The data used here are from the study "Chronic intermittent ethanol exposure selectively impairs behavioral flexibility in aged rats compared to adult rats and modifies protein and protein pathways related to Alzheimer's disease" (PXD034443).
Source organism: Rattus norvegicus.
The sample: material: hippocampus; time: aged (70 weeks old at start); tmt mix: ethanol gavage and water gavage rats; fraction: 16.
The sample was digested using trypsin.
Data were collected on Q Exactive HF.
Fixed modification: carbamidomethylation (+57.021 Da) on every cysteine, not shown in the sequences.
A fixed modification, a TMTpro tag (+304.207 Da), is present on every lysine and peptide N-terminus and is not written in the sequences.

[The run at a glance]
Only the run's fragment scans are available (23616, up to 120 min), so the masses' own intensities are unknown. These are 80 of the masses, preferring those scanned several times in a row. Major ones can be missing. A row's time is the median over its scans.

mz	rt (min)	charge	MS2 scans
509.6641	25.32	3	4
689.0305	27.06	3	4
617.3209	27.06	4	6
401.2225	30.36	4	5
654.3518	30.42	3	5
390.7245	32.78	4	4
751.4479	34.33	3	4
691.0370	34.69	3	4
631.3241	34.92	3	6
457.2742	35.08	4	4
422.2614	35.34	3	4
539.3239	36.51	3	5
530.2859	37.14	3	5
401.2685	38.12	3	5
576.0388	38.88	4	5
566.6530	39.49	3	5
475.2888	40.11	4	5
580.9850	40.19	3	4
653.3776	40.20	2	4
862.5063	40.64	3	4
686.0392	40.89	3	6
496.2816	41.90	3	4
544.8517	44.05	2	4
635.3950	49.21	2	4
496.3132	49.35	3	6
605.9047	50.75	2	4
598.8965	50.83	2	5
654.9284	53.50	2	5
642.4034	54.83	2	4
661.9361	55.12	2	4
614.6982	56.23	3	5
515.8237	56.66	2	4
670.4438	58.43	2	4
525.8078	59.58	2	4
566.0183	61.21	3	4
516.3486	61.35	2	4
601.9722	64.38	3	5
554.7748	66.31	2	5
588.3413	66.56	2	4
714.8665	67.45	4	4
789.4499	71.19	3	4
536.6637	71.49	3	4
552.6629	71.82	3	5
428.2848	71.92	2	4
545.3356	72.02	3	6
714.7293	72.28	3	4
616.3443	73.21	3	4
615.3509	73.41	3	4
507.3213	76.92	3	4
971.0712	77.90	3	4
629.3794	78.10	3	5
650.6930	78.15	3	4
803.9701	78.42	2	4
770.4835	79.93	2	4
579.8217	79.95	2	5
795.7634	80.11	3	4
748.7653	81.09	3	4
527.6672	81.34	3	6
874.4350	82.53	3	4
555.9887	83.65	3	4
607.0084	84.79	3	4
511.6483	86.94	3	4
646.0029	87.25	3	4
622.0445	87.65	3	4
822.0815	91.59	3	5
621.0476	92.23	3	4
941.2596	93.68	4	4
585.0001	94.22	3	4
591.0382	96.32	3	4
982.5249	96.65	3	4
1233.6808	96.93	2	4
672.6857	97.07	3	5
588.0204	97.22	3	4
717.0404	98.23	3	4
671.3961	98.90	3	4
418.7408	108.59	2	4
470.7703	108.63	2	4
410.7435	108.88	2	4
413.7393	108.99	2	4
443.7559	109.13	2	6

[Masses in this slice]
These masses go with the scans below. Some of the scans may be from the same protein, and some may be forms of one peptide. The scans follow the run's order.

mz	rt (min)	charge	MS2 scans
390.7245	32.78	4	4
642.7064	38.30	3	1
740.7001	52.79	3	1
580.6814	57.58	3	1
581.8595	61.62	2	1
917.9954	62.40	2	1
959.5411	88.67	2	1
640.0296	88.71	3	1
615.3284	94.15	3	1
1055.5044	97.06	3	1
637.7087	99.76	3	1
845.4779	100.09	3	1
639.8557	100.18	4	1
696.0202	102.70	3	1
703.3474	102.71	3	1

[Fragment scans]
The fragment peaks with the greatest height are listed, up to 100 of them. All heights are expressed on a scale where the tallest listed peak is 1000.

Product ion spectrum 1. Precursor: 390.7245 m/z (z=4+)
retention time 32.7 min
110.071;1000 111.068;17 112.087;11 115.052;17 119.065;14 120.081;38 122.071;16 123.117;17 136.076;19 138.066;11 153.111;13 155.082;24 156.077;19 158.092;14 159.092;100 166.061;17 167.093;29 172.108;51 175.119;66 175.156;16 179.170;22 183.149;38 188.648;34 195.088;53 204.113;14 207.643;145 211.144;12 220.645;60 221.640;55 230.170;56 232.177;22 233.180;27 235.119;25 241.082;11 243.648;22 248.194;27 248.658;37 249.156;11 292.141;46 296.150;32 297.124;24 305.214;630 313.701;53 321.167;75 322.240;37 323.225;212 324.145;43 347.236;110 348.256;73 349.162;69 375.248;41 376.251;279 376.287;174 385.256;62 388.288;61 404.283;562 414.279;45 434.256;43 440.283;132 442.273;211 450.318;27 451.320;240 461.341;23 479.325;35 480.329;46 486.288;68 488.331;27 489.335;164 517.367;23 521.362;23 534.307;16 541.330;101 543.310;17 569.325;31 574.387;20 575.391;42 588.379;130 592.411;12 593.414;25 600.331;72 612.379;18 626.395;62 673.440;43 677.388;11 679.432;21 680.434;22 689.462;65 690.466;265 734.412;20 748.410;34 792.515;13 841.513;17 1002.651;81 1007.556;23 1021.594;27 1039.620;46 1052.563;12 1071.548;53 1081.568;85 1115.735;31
Peak annotations: 451.32 y1 | 588.38 y2 | 748.41 y3 | 1071.55 y5 | 376.25 b1 | 489.34 b2 | 626.40 b3 | 313.70 b3(2+) | 348.26 a1 | 461.34 a2 | 110.07 imm(H) | 159.09 imm(W) | 305.21 cleaved tag
Top candidate: AIHWCHK, probability 99%

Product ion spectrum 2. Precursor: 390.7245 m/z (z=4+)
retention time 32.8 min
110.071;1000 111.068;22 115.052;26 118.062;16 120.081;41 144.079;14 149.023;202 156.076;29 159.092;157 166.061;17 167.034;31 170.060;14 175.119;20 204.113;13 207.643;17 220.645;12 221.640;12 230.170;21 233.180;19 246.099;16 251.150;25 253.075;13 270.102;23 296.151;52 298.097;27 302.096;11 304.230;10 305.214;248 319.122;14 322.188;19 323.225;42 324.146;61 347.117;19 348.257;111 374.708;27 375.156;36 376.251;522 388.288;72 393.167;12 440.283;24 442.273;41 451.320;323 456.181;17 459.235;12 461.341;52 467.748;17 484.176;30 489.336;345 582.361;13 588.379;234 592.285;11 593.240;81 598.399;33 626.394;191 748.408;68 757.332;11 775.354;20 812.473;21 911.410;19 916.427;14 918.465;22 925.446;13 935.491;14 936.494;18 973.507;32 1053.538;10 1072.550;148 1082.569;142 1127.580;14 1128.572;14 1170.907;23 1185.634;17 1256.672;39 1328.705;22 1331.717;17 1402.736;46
Same precursor as scan 1 and at about the same time. Shared peaks include that scan's b1, b2, b3, y1, y2 and y3.
Peak annotations: 451.32 y1 | 588.38 y2 | 748.41 y3 | 374.71 y3(2+) | 467.75 y4(2+) | 376.25 b1 | 489.34 b2 | 626.39 b3 | 812.47 b4 | 459.24 y4-17(2+) | 348.26 a1 | 461.34 a2 | 598.40 a3 | 251.15 internal-IH | 270.10 internal-CH-28 | 296.15 internal-HW-28 | 298.10 internal-CH | 319.12 internal-WC-28 | 324.15 internal-HW | 347.12 internal-WC | 484.18 internal-HWC | 110.07 imm(H) | 159.09 imm(W) | 305.21 cleaved tag
Top candidate: AIHWCHK, probability 99%

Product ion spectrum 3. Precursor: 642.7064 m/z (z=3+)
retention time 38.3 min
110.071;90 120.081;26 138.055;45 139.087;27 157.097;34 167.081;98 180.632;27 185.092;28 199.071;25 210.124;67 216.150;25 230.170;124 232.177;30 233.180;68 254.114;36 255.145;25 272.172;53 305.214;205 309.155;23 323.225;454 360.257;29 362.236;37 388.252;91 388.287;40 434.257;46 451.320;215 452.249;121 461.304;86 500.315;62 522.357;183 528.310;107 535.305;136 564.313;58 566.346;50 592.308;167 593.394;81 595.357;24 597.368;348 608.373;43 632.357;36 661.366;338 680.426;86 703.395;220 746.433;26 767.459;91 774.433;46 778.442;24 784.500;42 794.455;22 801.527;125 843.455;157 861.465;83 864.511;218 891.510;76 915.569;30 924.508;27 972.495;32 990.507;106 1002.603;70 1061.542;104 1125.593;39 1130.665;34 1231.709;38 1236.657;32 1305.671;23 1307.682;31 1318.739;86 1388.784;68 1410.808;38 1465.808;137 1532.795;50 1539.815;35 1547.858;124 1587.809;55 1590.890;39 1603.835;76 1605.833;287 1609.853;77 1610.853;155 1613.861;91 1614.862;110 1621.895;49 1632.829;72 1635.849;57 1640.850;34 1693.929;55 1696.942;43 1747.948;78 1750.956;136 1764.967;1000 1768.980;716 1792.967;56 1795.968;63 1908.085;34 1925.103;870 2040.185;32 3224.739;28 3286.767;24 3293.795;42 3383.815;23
Peak annotations: 272.17 y2 | 801.53 y4 | 915.57 y5 | 1002.60 y6 | 1130.67 y7 | 1231.71 y8 | 1318.74 y9 | 1465.81 y10 | 362.24 b1 | 461.30 b2 | 608.37 b3 | 924.51 b6 | 1125.59 b8 | 255.15 y2-17 | 784.50 y4-17 | 1547.86 y11-17 | 774.43 y11-17(2+) | 778.44 b5-18 | 120.08 imm(F) | 305.21 cleaved tag
Top candidate: GVFSTQSNPKPR, probability 90%

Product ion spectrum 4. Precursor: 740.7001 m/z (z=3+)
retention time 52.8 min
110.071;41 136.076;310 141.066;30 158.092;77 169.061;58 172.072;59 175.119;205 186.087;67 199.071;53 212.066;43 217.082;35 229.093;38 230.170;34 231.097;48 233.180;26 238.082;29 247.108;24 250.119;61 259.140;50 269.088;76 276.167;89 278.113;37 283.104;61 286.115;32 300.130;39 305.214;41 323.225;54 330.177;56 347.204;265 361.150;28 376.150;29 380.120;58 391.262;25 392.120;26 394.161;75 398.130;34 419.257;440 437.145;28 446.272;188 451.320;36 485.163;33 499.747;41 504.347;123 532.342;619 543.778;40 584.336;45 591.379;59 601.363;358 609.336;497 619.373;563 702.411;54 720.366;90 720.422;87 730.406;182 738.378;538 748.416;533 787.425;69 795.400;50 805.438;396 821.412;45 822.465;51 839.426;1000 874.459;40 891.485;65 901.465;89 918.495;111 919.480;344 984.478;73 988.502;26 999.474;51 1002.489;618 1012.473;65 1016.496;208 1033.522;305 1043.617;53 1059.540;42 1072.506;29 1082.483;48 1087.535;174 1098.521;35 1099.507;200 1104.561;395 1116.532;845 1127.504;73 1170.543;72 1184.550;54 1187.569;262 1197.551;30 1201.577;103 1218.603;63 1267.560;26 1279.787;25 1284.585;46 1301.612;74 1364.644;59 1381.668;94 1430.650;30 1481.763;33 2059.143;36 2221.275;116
Peak annotations: 175.12 y1 | 276.17 y2 | 347.20 y3 | 446.27 y4 | 609.34 y5 | 738.38 y6 | 839.43 y7 | 1002.49 y8 | 1116.53 y9 | 1187.57 y10 | 1301.61 y11 | 419.26 b1 | 532.34 b2 | 619.37 b3 | 748.42 b4 | 805.44 b5 | 919.48 b6 | 1033.52 b7 | 1104.56 b8 | 1218.60 b9 | 1381.67 b10 | 158.09 y1-17 | 259.14 y2-17 | 330.18 y3-17 | 720.37 y6-18 | 821.41 y7-18 | 984.48 y8-18 | 1098.52 y9-18 | 1099.51 y9-17 | 1170.54 y10-17 | 1284.59 y11-17 | 601.36 b3-18 | 730.41 b4-18 | 787.43 b5-18 | 901.47 b6-18 | 1016.50 b7-17 | 1087.54 b8-17 | 1201.58 b9-17 | 1364.64 b10-17 | 391.26 a1 | 504.35 a2 | 591.38 a3 | 720.42 a4 | 891.49 a6 | 172.07 internal-GN | 186.09 internal-NA | 199.07 internal-SE-18 | 217.08 internal-SE | 229.09 internal-NN | 231.10 internal-TE | 250.12 internal-NY-28 | 278.11 internal-NY | 286.12 internal-GNN | 300.13 internal-NNA | 376.15 internal-YTE-18 | 394.16 internal-YTE | 136.08 imm(Y) | 305.21 cleaved tag
Top candidate: NLSEGNNANYTEYVATR, probability 99%

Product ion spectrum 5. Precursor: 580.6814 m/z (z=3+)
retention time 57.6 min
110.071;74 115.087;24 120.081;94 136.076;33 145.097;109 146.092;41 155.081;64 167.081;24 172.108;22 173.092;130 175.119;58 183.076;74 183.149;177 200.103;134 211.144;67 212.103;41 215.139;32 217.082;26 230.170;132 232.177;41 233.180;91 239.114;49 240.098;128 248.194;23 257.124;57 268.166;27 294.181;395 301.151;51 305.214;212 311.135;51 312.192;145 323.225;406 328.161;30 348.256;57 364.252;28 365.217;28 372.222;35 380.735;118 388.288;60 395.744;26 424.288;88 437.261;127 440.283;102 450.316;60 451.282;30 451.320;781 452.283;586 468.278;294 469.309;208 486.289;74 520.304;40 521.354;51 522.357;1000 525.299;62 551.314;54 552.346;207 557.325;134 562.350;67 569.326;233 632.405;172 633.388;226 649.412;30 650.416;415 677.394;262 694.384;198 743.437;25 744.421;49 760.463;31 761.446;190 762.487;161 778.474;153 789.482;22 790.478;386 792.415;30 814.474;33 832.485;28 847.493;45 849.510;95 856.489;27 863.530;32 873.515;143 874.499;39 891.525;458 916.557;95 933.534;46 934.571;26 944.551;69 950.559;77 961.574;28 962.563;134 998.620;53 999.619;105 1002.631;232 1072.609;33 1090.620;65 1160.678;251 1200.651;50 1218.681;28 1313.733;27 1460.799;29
Peak annotations: 451.32 y1 | 522.36 y2 | 650.42 y3 | 778.47 y4 | 849.51 y5 | 950.56 y6 | 452.28 b1 | 677.39 b3 | 790.48 b4 | 891.53 b5 | 962.56 b6 | 1090.62 b7 | 1218.68 b8 | 632.41 y3-18 | 633.39 y3-17 | 760.46 y4-18 | 761.45 y4-17 | 832.49 y5-17 | 933.53 y6-17 | 873.52 b5-18 | 874.50 b5-17 | 944.55 b6-18 | 1072.61 b7-18 | 424.29 a1 | 552.35 a2 | 762.49 a4 | 863.53 a5 | 934.57 a6 | 145.10 internal-TA-28 | 155.08 internal-TA-18 | 172.11 internal-AQ-28 | 173.09 internal-TA | 183.15 internal-PL-28 | 200.10 internal-AQ | 211.14 internal-PL | 215.14 internal-LT | 257.12 internal-QQ | 294.18 internal-PLT-18 | 301.15 internal-TAQ | 312.19 internal-PLT | 328.16 internal-AQQ | 120.08 imm(F) | 305.21 cleaved tag
Top candidate: FQPLTAQQAK, probability 99%

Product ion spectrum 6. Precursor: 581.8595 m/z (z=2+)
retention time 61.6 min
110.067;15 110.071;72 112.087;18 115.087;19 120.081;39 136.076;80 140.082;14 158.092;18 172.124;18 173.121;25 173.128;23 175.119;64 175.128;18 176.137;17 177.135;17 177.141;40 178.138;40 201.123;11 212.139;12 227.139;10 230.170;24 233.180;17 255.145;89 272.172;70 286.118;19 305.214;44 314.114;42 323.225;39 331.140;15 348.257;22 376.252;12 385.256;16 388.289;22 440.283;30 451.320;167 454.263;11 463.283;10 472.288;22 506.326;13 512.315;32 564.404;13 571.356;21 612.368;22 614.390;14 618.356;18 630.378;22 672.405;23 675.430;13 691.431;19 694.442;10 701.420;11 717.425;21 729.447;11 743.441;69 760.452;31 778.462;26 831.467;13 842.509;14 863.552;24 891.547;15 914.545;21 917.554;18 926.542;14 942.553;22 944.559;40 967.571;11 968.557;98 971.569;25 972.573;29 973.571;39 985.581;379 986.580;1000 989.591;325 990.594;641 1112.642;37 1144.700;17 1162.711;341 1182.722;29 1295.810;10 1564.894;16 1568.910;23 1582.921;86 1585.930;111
Peak annotations: 175.12 y1 | 272.17 y2 | 385.26 y3 | 472.29 y4 | 571.36 y5 | 672.41 y6 | 691.43 b4 | 778.46 b5 | 891.55 b6 | 158.09 y1-17 | 255.15 y2-17 | 760.45 b5-18 | 863.55 a6 | 1162.71 prec | 112.09 imm(R-17) | 305.21 cleaved tag
Top candidate: VSTVSLPR, probability 90%

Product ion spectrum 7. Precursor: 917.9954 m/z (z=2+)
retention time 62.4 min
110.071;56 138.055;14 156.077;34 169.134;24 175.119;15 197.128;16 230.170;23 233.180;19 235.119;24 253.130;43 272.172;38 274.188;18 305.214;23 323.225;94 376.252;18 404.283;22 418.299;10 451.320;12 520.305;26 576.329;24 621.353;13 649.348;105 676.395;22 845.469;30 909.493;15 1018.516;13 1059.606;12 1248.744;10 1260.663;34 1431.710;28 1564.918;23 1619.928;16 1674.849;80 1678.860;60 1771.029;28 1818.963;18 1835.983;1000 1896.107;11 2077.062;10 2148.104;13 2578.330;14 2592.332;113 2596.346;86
Peak annotations: 175.12 y1 | 1018.52 y9 | 1431.71 y13 | 404.28 b1 | 576.33 b3 | 1059.61 b7 | 305.21 cleaved tag
Top candidate: VGDQIIEINGESTR, probability 90%

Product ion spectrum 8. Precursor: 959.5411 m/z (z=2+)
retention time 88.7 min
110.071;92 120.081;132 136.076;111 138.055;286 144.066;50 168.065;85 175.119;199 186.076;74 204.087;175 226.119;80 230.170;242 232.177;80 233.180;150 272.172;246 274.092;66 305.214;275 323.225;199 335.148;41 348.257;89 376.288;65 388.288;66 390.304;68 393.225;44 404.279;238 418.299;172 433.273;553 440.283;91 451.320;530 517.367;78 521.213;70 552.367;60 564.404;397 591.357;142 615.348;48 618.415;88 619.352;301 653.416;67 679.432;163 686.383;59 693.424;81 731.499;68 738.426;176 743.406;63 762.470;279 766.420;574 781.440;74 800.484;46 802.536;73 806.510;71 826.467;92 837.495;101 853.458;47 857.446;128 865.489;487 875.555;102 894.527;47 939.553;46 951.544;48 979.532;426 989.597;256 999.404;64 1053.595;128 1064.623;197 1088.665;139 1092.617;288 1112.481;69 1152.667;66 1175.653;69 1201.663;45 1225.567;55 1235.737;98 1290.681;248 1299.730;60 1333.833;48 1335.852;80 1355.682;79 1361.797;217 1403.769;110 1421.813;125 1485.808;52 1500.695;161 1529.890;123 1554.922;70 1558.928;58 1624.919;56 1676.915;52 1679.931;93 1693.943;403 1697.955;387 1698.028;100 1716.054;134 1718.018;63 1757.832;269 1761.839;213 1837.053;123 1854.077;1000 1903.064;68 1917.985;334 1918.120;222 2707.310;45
Peak annotations: 451.32 y1 | 564.40 y2 | 679.43 y3 | 826.47 y4 | 939.55 y5 | 1053.60 y6 | 1152.67 y7 | 1299.73 y8 | 1485.81 y9 | 743.41 y9(2+) | 433.27 b1 | 619.35 b2 | 766.42 b3 | 865.49 b4 | 979.53 b5 | 1092.62 b6 | 762.47 y4-64 | 875.56 y5-64 | 989.60 y6-64 | 1088.67 y7-64 | 1235.74 y8-64 | 1421.81 y9-64 | 1175.65 b7-64 | 1290.68 b8-64 | 1403.77 b9-64 | 591.36 a2 | 738.43 a3 | 837.50 a4 | 951.54 a5 | 1064.62 a6 | 120.08 imm(F) | 305.21 cleaved tag
Top candidate: QWFVNIM[+15.9949]DIK, probability 99%

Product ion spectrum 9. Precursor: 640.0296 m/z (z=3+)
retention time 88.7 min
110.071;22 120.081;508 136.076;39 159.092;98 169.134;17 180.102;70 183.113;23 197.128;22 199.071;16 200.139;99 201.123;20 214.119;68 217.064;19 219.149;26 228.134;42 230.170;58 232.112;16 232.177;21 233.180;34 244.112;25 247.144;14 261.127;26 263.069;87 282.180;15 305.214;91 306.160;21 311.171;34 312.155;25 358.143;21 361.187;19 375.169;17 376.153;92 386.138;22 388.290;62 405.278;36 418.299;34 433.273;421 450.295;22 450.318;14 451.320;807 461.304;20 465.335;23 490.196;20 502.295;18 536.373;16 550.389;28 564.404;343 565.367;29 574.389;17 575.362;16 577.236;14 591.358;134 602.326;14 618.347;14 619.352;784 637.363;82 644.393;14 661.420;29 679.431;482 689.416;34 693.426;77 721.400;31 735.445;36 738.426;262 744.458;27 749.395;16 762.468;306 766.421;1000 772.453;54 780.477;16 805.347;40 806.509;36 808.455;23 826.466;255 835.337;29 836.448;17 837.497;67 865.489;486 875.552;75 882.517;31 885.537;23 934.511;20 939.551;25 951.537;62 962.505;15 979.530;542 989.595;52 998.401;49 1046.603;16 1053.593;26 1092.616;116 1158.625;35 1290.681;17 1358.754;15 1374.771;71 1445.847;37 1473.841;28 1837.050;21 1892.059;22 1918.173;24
The same neutral mass as scan 8, in a different charge state and at about the same time. The peaks in common include that scan's b5, b6, y1, y2, y3, y4, y5 and y6.
Peak annotations: 451.32 y1 | 564.40 y2 | 679.43 y3 | 826.47 y4 | 939.55 y5 | 1053.59 y6 | 433.27 b1 | 619.35 b2 | 766.42 b3 | 865.49 b4 | 979.53 b5 | 1092.62 b6 | 661.42 y3-18 | 762.47 y4-64 | 808.46 y4-18 | 875.55 y5-64 | 989.60 y6-64 | 602.33 b2-17 | 749.40 b3-17 | 962.51 b5-17 | 1290.68 b8-64 | 405.28 a1 | 591.36 a2 | 738.43 a3 | 837.50 a4 | 951.54 a5 | 200.14 internal-NI-28 | 214.12 internal-VN | 219.15 internal-FV-28 | 228.13 internal-NI | 247.14 internal-FV | 261.13 internal-IM[+15.9949] | 263.07 internal-M[+15.9949]D | 361.19 internal-FVN | 375.17 internal-NIM[+15.9949] | 376.15 internal-IM[+15.9949]D | 490.20 internal-NIM[+15.9949]D | 120.08 imm(F) | 159.09 imm(W) | 305.21 cleaved tag
Top candidate: QWFVNIM[+15.9949]DIK, probability 99%

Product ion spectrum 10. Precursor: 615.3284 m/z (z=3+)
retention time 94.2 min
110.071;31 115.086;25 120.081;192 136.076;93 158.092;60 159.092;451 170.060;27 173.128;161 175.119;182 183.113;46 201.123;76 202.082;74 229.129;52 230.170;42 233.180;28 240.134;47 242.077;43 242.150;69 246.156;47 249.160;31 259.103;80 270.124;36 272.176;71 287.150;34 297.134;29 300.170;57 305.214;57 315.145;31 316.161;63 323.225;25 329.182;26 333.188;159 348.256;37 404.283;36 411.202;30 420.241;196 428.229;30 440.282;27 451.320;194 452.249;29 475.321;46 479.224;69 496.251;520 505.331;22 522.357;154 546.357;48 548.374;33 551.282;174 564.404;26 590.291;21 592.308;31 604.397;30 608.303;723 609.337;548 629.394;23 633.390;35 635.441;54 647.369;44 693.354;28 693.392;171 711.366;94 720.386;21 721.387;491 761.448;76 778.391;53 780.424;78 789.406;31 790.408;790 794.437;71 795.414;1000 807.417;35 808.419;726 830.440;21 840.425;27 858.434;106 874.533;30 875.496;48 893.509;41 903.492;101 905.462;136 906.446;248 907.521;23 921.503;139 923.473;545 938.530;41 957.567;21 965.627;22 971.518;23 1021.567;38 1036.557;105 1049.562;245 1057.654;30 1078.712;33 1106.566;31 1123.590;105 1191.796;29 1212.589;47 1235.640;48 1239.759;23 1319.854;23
Peak annotations: 175.12 y1 | 246.16 y2 | 333.19 y3 | 496.25 y4 | 609.34 y5 | 795.41 y6 | 923.47 y7 | 1036.56 y8 | 1123.59 y9 | 420.24 b1 | 551.28 b2 | 608.30 b3 | 721.39 b4 | 808.42 b5 | 921.50 b6 | 1049.56 b7 | 1235.64 b8 | 158.09 y1-17 | 229.13 y2-17 | 316.16 y3-17 | 479.22 y4-17 | 592.31 y5-17 | 778.39 y6-17 | 905.46 y7-18 | 906.45 y7-17 | 1106.57 y9-17 | 590.29 b3-18 | 790.41 b5-18 | 903.49 b6-18 | 693.39 a4 | 780.42 a5 | 893.51 a6 | 1021.57 a7 | 173.13 internal-LS-28 | 183.11 internal-LS-18 | 201.12 internal-LS | 242.15 internal-LQ | 272.18 internal-WL-28 | 287.15 internal-QW-28 | 300.17 internal-WL | 315.15 internal-QW | 329.18 internal-SLQ | 428.23 internal-LQW | 136.08 imm(Y) | 159.09 imm(W) | 305.21 cleaved tag
Top candidate: DMGLSLQWLYSAR, probability 99%
Likely also present: IKDLLQQMEEGLK/4 at m/z 615.12, with 451.32 y1 | 564.40 y2 | 965.63 b3 | 1078.71 b4 | 1191.80 b5 | 1319.85 b6

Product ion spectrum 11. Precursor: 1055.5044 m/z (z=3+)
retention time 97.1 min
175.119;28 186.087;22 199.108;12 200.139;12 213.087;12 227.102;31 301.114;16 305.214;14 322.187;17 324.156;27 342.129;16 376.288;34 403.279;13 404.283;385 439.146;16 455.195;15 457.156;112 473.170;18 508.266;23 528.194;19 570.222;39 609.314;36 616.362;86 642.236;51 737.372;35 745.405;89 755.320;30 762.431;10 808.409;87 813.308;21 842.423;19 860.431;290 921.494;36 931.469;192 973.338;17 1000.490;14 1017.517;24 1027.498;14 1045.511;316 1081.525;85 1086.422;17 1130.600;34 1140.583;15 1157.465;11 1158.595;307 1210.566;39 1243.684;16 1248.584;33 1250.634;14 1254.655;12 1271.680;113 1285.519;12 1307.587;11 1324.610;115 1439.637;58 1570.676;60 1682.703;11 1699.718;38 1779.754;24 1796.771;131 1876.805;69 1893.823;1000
Peak annotations: 175.12 y1 | 322.19 y2 | 508.27 y3 | 609.31 y4 | 737.37 y5 | 808.41 y6 | 921.49 y7 | 1081.53 y8 | 1210.57 y9 | 1324.61 y10 | 1439.64 y11 | 1570.68 y12 | 1699.72 y13 | 1796.77 y14 | 1893.82 y15 | 404.28 b1 | 616.36 b3 | 745.41 b4 | 860.43 b5 | 931.47 b6 | 1045.51 b7 | 1158.60 b8 | 1271.68 b9 | 1307.59 y10-17 | 1682.70 y13-17 | 1779.75 y14-17 | 1876.81 y15-17 | 842.42 b5-18 | 1027.50 b7-18 | 1140.58 b8-18 | 1254.66 b9-17 | 376.29 a1 | 1017.52 a7 | 1130.60 a8 | 1243.68 a9 | 186.09 internal-AN | 199.11 internal-PE-28 | 213.09 internal-PD | 227.10 internal-PE | 301.11 internal-DAN | 324.16 internal-PPE | 342.13 internal-PDE | 455.20 internal-PPEM | 457.16 internal-PDED | 473.17 internal-PEMD | 528.19 internal-PDEDA | 570.22 internal-PPEMD | 642.24 internal-PDEDAN | 305.21 cleaved tag
Top candidate: VPDEDANLIPPEMDNECIAQTWFR, probability 99%

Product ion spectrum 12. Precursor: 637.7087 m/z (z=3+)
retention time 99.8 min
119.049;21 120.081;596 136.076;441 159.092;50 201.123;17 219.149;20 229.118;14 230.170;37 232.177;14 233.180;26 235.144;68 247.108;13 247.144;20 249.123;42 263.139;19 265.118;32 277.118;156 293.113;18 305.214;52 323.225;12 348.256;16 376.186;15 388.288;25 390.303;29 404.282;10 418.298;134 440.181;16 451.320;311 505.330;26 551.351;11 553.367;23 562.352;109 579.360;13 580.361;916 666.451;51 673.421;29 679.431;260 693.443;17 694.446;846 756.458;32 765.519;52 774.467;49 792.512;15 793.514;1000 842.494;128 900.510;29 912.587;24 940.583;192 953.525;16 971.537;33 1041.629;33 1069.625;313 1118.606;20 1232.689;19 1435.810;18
Peak annotations: 451.32 y1 | 580.36 y2 | 679.43 y3 | 842.49 y4 | 971.54 y5 | 1118.61 y6 | 418.30 b1 | 694.45 b3 | 793.51 b4 | 940.58 b5 | 1069.63 b6 | 1232.69 b7 | 562.35 y2-18 | 953.53 y5-18 | 390.30 a1 | 553.37 a2 | 666.45 a3 | 765.52 a4 | 912.59 a5 | 1041.63 a6 | 201.12 internal-VE-28 | 219.15 internal-VF-28 | 229.12 internal-VE | 235.14 internal-YV-28 | 247.14 internal-VF | 249.12 internal-FE-28 | 263.14 internal-YV | 265.12 internal-EY-28 | 277.12 internal-FE | 293.11 internal-EY | 376.19 internal-VFE | 440.18 internal-FEY | 120.08 imm(F) | 136.08 imm(Y) | 305.21 cleaved tag
Top candidate: LYLVFEYVEK, probability 99%

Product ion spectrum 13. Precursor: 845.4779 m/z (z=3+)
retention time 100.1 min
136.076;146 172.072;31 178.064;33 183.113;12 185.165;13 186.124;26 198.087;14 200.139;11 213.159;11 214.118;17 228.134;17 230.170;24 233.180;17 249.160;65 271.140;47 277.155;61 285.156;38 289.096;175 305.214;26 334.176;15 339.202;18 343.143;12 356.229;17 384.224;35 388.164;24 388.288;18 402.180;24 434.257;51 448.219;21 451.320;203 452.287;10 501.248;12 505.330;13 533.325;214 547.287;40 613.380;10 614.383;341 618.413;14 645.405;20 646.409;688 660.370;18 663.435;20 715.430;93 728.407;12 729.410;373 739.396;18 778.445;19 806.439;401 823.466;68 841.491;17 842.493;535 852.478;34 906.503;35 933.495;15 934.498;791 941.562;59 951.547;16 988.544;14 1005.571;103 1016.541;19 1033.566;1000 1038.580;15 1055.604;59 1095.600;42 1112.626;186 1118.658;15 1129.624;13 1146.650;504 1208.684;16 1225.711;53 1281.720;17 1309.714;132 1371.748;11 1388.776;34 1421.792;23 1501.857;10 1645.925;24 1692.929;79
Peak annotations: 451.32 y1 | 614.38 y2 | 729.41 y3 | 842.49 y4 | 941.56 y5 | 1055.60 y6 | 1112.63 y7 | 1225.71 y8 | 1388.78 y9 | 1501.86 y10 | 434.26 b1 | 533.33 b2 | 646.41 b3 | 806.44 b4 | 934.50 b5 | 1033.57 b6 | 1146.65 b7 | 1309.71 b8 | 1692.93 b12 | 1038.58 y6-17 | 1095.60 y7-17 | 1208.68 y8-17 | 1371.75 y9-17 | 1016.54 b6-17 | 1129.62 b7-17 | 505.33 a2 | 618.41 a3 | 778.45 a4 | 906.50 a5 | 1005.57 a6 | 1118.66 a7 | 1281.72 a8 | 172.07 internal-GN | 185.17 internal-VI-28 | 186.12 internal-NV-28 | 200.14 internal-QV-28 | 213.16 internal-VI | 214.12 internal-NV | 228.13 internal-QV | 249.16 internal-LY-28 | 271.14 internal-GNV | 277.16 internal-LY | 285.16 internal-LGN | 289.10 internal-CQ | 334.18 internal-YLG | 384.22 internal-LGNV | 388.16 internal-CQV | 402.18 internal-ICQ | 448.22 internal-YLGN | 501.25 internal-VICQ | 136.08 imm(Y) | 305.21 cleaved tag
Top candidate: EVICQVLYLGNVIDYK, probability 99%

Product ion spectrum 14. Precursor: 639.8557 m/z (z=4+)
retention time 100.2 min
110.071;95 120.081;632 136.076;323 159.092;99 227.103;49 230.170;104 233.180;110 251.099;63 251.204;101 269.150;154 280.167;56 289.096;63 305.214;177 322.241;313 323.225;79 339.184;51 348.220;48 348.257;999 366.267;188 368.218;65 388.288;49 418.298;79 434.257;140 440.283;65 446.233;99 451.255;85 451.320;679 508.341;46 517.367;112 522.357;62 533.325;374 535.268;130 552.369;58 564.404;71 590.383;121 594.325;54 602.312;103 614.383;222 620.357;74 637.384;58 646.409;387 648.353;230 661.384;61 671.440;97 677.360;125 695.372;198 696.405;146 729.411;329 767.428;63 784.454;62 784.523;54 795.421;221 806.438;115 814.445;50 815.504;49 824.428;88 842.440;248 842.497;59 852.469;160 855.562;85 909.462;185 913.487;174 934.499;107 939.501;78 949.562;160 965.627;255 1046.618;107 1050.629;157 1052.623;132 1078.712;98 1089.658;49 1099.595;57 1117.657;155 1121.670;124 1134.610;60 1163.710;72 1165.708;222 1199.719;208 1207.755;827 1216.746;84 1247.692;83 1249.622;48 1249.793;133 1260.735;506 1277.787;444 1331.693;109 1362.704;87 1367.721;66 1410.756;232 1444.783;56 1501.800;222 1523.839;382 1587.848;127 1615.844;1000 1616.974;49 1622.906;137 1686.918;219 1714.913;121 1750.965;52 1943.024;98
Peak annotations: -
Top candidate: no peptide assigned

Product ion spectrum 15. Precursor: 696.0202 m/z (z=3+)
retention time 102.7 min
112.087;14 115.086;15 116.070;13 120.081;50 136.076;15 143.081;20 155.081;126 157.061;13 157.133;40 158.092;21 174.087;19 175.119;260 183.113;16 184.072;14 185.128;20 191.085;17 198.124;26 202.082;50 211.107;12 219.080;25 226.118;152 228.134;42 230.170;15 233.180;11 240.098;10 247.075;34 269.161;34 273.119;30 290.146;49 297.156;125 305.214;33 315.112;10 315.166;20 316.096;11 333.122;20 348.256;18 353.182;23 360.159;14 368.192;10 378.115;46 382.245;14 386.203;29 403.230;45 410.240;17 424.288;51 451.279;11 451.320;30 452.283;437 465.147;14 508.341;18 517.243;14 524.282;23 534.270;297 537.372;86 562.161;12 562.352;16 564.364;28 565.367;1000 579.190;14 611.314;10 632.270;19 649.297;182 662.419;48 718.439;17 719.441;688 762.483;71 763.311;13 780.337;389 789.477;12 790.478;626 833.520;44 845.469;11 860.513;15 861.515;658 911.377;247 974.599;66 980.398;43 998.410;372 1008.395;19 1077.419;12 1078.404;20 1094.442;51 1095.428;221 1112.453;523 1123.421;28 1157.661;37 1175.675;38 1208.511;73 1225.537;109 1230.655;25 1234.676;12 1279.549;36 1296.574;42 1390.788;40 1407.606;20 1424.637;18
Peak annotations: 175.12 y1 | 290.15 y2 | 403.23 y3 | 534.27 y4 | 649.30 y5 | 780.34 y6 | 911.38 y7 | 998.41 y8 | 1112.45 y9 | 1225.54 y10 | 1296.57 y11 | 1424.64 y13 | 452.28 b1 | 565.37 b2 | 662.42 b3 | 719.44 b4 | 790.48 b5 | 861.52 b6 | 974.60 b7 | 1175.68 b9 | 158.09 y1-17 | 273.12 y2-17 | 386.20 y3-17 | 517.24 y4-17 | 632.27 y5-17 | 763.31 y6-17 | 980.40 y8-18 | 1094.44 y9-18 | 1095.43 y9-17 | 1208.51 y10-17 | 1279.55 y11-17 | 1407.61 y13-17 | 1157.66 b9-18 | 424.29 a1 | 537.37 a2 | 762.48 a5 | 833.52 a6 | 115.09 internal-AA-28 | 143.08 internal-AA | 155.08 internal-PG | 157.13 internal-AL-28 | 174.09 internal-NS-28 | 184.07 internal-NS-18 | 185.13 internal-AL | 191.09 internal-SM-28 | 202.08 internal-NS | 219.08 internal-SM | 226.12 internal-PGA | 228.13 internal-LN | 247.08 internal-MD | 297.16 internal-PGAA | 315.11 internal-NSM-18 | 315.17 internal-LNS | 333.12 internal-NSM | 360.16 internal-DML | 378.12 internal-MMD | 410.24 internal-PGAAL | 465.15 internal-SMMD | 524.28 internal-PGAALN | 112.09 imm(R-17) | 120.08 imm(F) | 305.21 cleaved tag
Top candidate: FIPGAALNSMMDMLDR, probability 99%

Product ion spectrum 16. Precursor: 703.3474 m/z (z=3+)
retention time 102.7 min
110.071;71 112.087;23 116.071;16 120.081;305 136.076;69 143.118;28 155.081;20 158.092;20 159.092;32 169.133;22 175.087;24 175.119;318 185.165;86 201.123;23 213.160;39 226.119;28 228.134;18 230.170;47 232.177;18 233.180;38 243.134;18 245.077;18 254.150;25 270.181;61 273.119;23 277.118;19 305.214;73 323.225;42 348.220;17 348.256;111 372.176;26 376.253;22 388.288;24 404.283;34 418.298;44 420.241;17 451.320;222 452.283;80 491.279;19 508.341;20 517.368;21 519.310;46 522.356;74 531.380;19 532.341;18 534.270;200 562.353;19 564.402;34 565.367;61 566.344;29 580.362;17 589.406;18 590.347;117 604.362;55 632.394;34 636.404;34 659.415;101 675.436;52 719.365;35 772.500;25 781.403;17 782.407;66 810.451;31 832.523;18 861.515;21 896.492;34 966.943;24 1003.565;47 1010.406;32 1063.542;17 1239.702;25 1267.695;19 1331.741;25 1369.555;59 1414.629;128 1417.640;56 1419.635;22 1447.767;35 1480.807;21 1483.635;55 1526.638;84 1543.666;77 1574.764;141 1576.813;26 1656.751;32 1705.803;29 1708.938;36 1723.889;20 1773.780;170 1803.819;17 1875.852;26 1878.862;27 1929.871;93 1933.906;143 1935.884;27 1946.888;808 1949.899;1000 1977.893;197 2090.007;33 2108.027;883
Peak annotations: 175.12 y1 | 534.27 y4 | 1543.67 y14 | 1656.75 y15 | 452.28 b1 | 565.37 b2 | 861.52 b6 | 1574.76 b12 | 1705.80 b13 | 1933.91 b15 | 158.09 y1-17 | 273.12 y2-17 | 1526.64 y14-17 | 2108.03 prec | 112.09 imm(R-17) | 120.08 imm(F) | 305.21 cleaved tag
Top candidate: FIPGAALNSMMDMLDR plus a sodium ion in place of a proton (+21.982 Da), site not determined, probability 40%; alternatively none of these, probability 60%

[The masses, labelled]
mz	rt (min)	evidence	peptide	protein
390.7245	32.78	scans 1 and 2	AIHWCHK	Cdkl5
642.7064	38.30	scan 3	GVFSTQSNPKPR	Fah
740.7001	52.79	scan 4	NLSEGNNANYTEYVATR	Cdkl5
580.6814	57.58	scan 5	FQPLTAQQAK	Cdkl5
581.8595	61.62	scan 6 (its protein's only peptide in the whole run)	VSTVSLPR	Try3 (or a close relative) (rests on one peptide)
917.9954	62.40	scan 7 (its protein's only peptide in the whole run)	VGDQIIEINGESTR	Magi2 (rests on one peptide)
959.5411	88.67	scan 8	QWFVNIM[+15.9949]DIK	Iars2
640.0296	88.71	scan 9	QWFVNIM[+15.9949]DIK	Iars2
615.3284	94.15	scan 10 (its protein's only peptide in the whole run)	DMGLSLQWLYSAR	Tfrc (rests on one peptide)
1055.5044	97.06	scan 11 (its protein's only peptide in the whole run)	VPDEDANLIPPEMDNECIAQTWFR	Ralgapb (rests on one peptide)
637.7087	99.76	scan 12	LYLVFEYVEK	Cdkl5
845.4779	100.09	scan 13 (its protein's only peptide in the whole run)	EVICQVLYLGNVIDYK	Cd200 (rests on one peptide)
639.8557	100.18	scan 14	unlabelled	-
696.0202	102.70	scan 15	FIPGAALNSMMDMLDR	Iars2
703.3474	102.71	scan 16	FIPGAALNSMMDMLDR, carrying a sodium ion in place of a proton (+21.982 Da) at an undetermined site (only a guess)	Iars2, if the peptide is right

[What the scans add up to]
- Scans 1, 2, 4, 5 and 12: 4 peptides of Cyclin-dependent kinase-like 5 (Cdkl5, A0ABK0LP10). These scans cover residues 85-94, 122-128, 159-175 and 900-909 of its 1001 residues.
- Scans 8, 9 and 15: 2 peptides of Isoleucine--tRNA ligase, mitochondrial (Iars2, A0A0G2K261). These scans cover residues 480-489 and 501-516 of its 986 residues. Scan 16 may belong here too.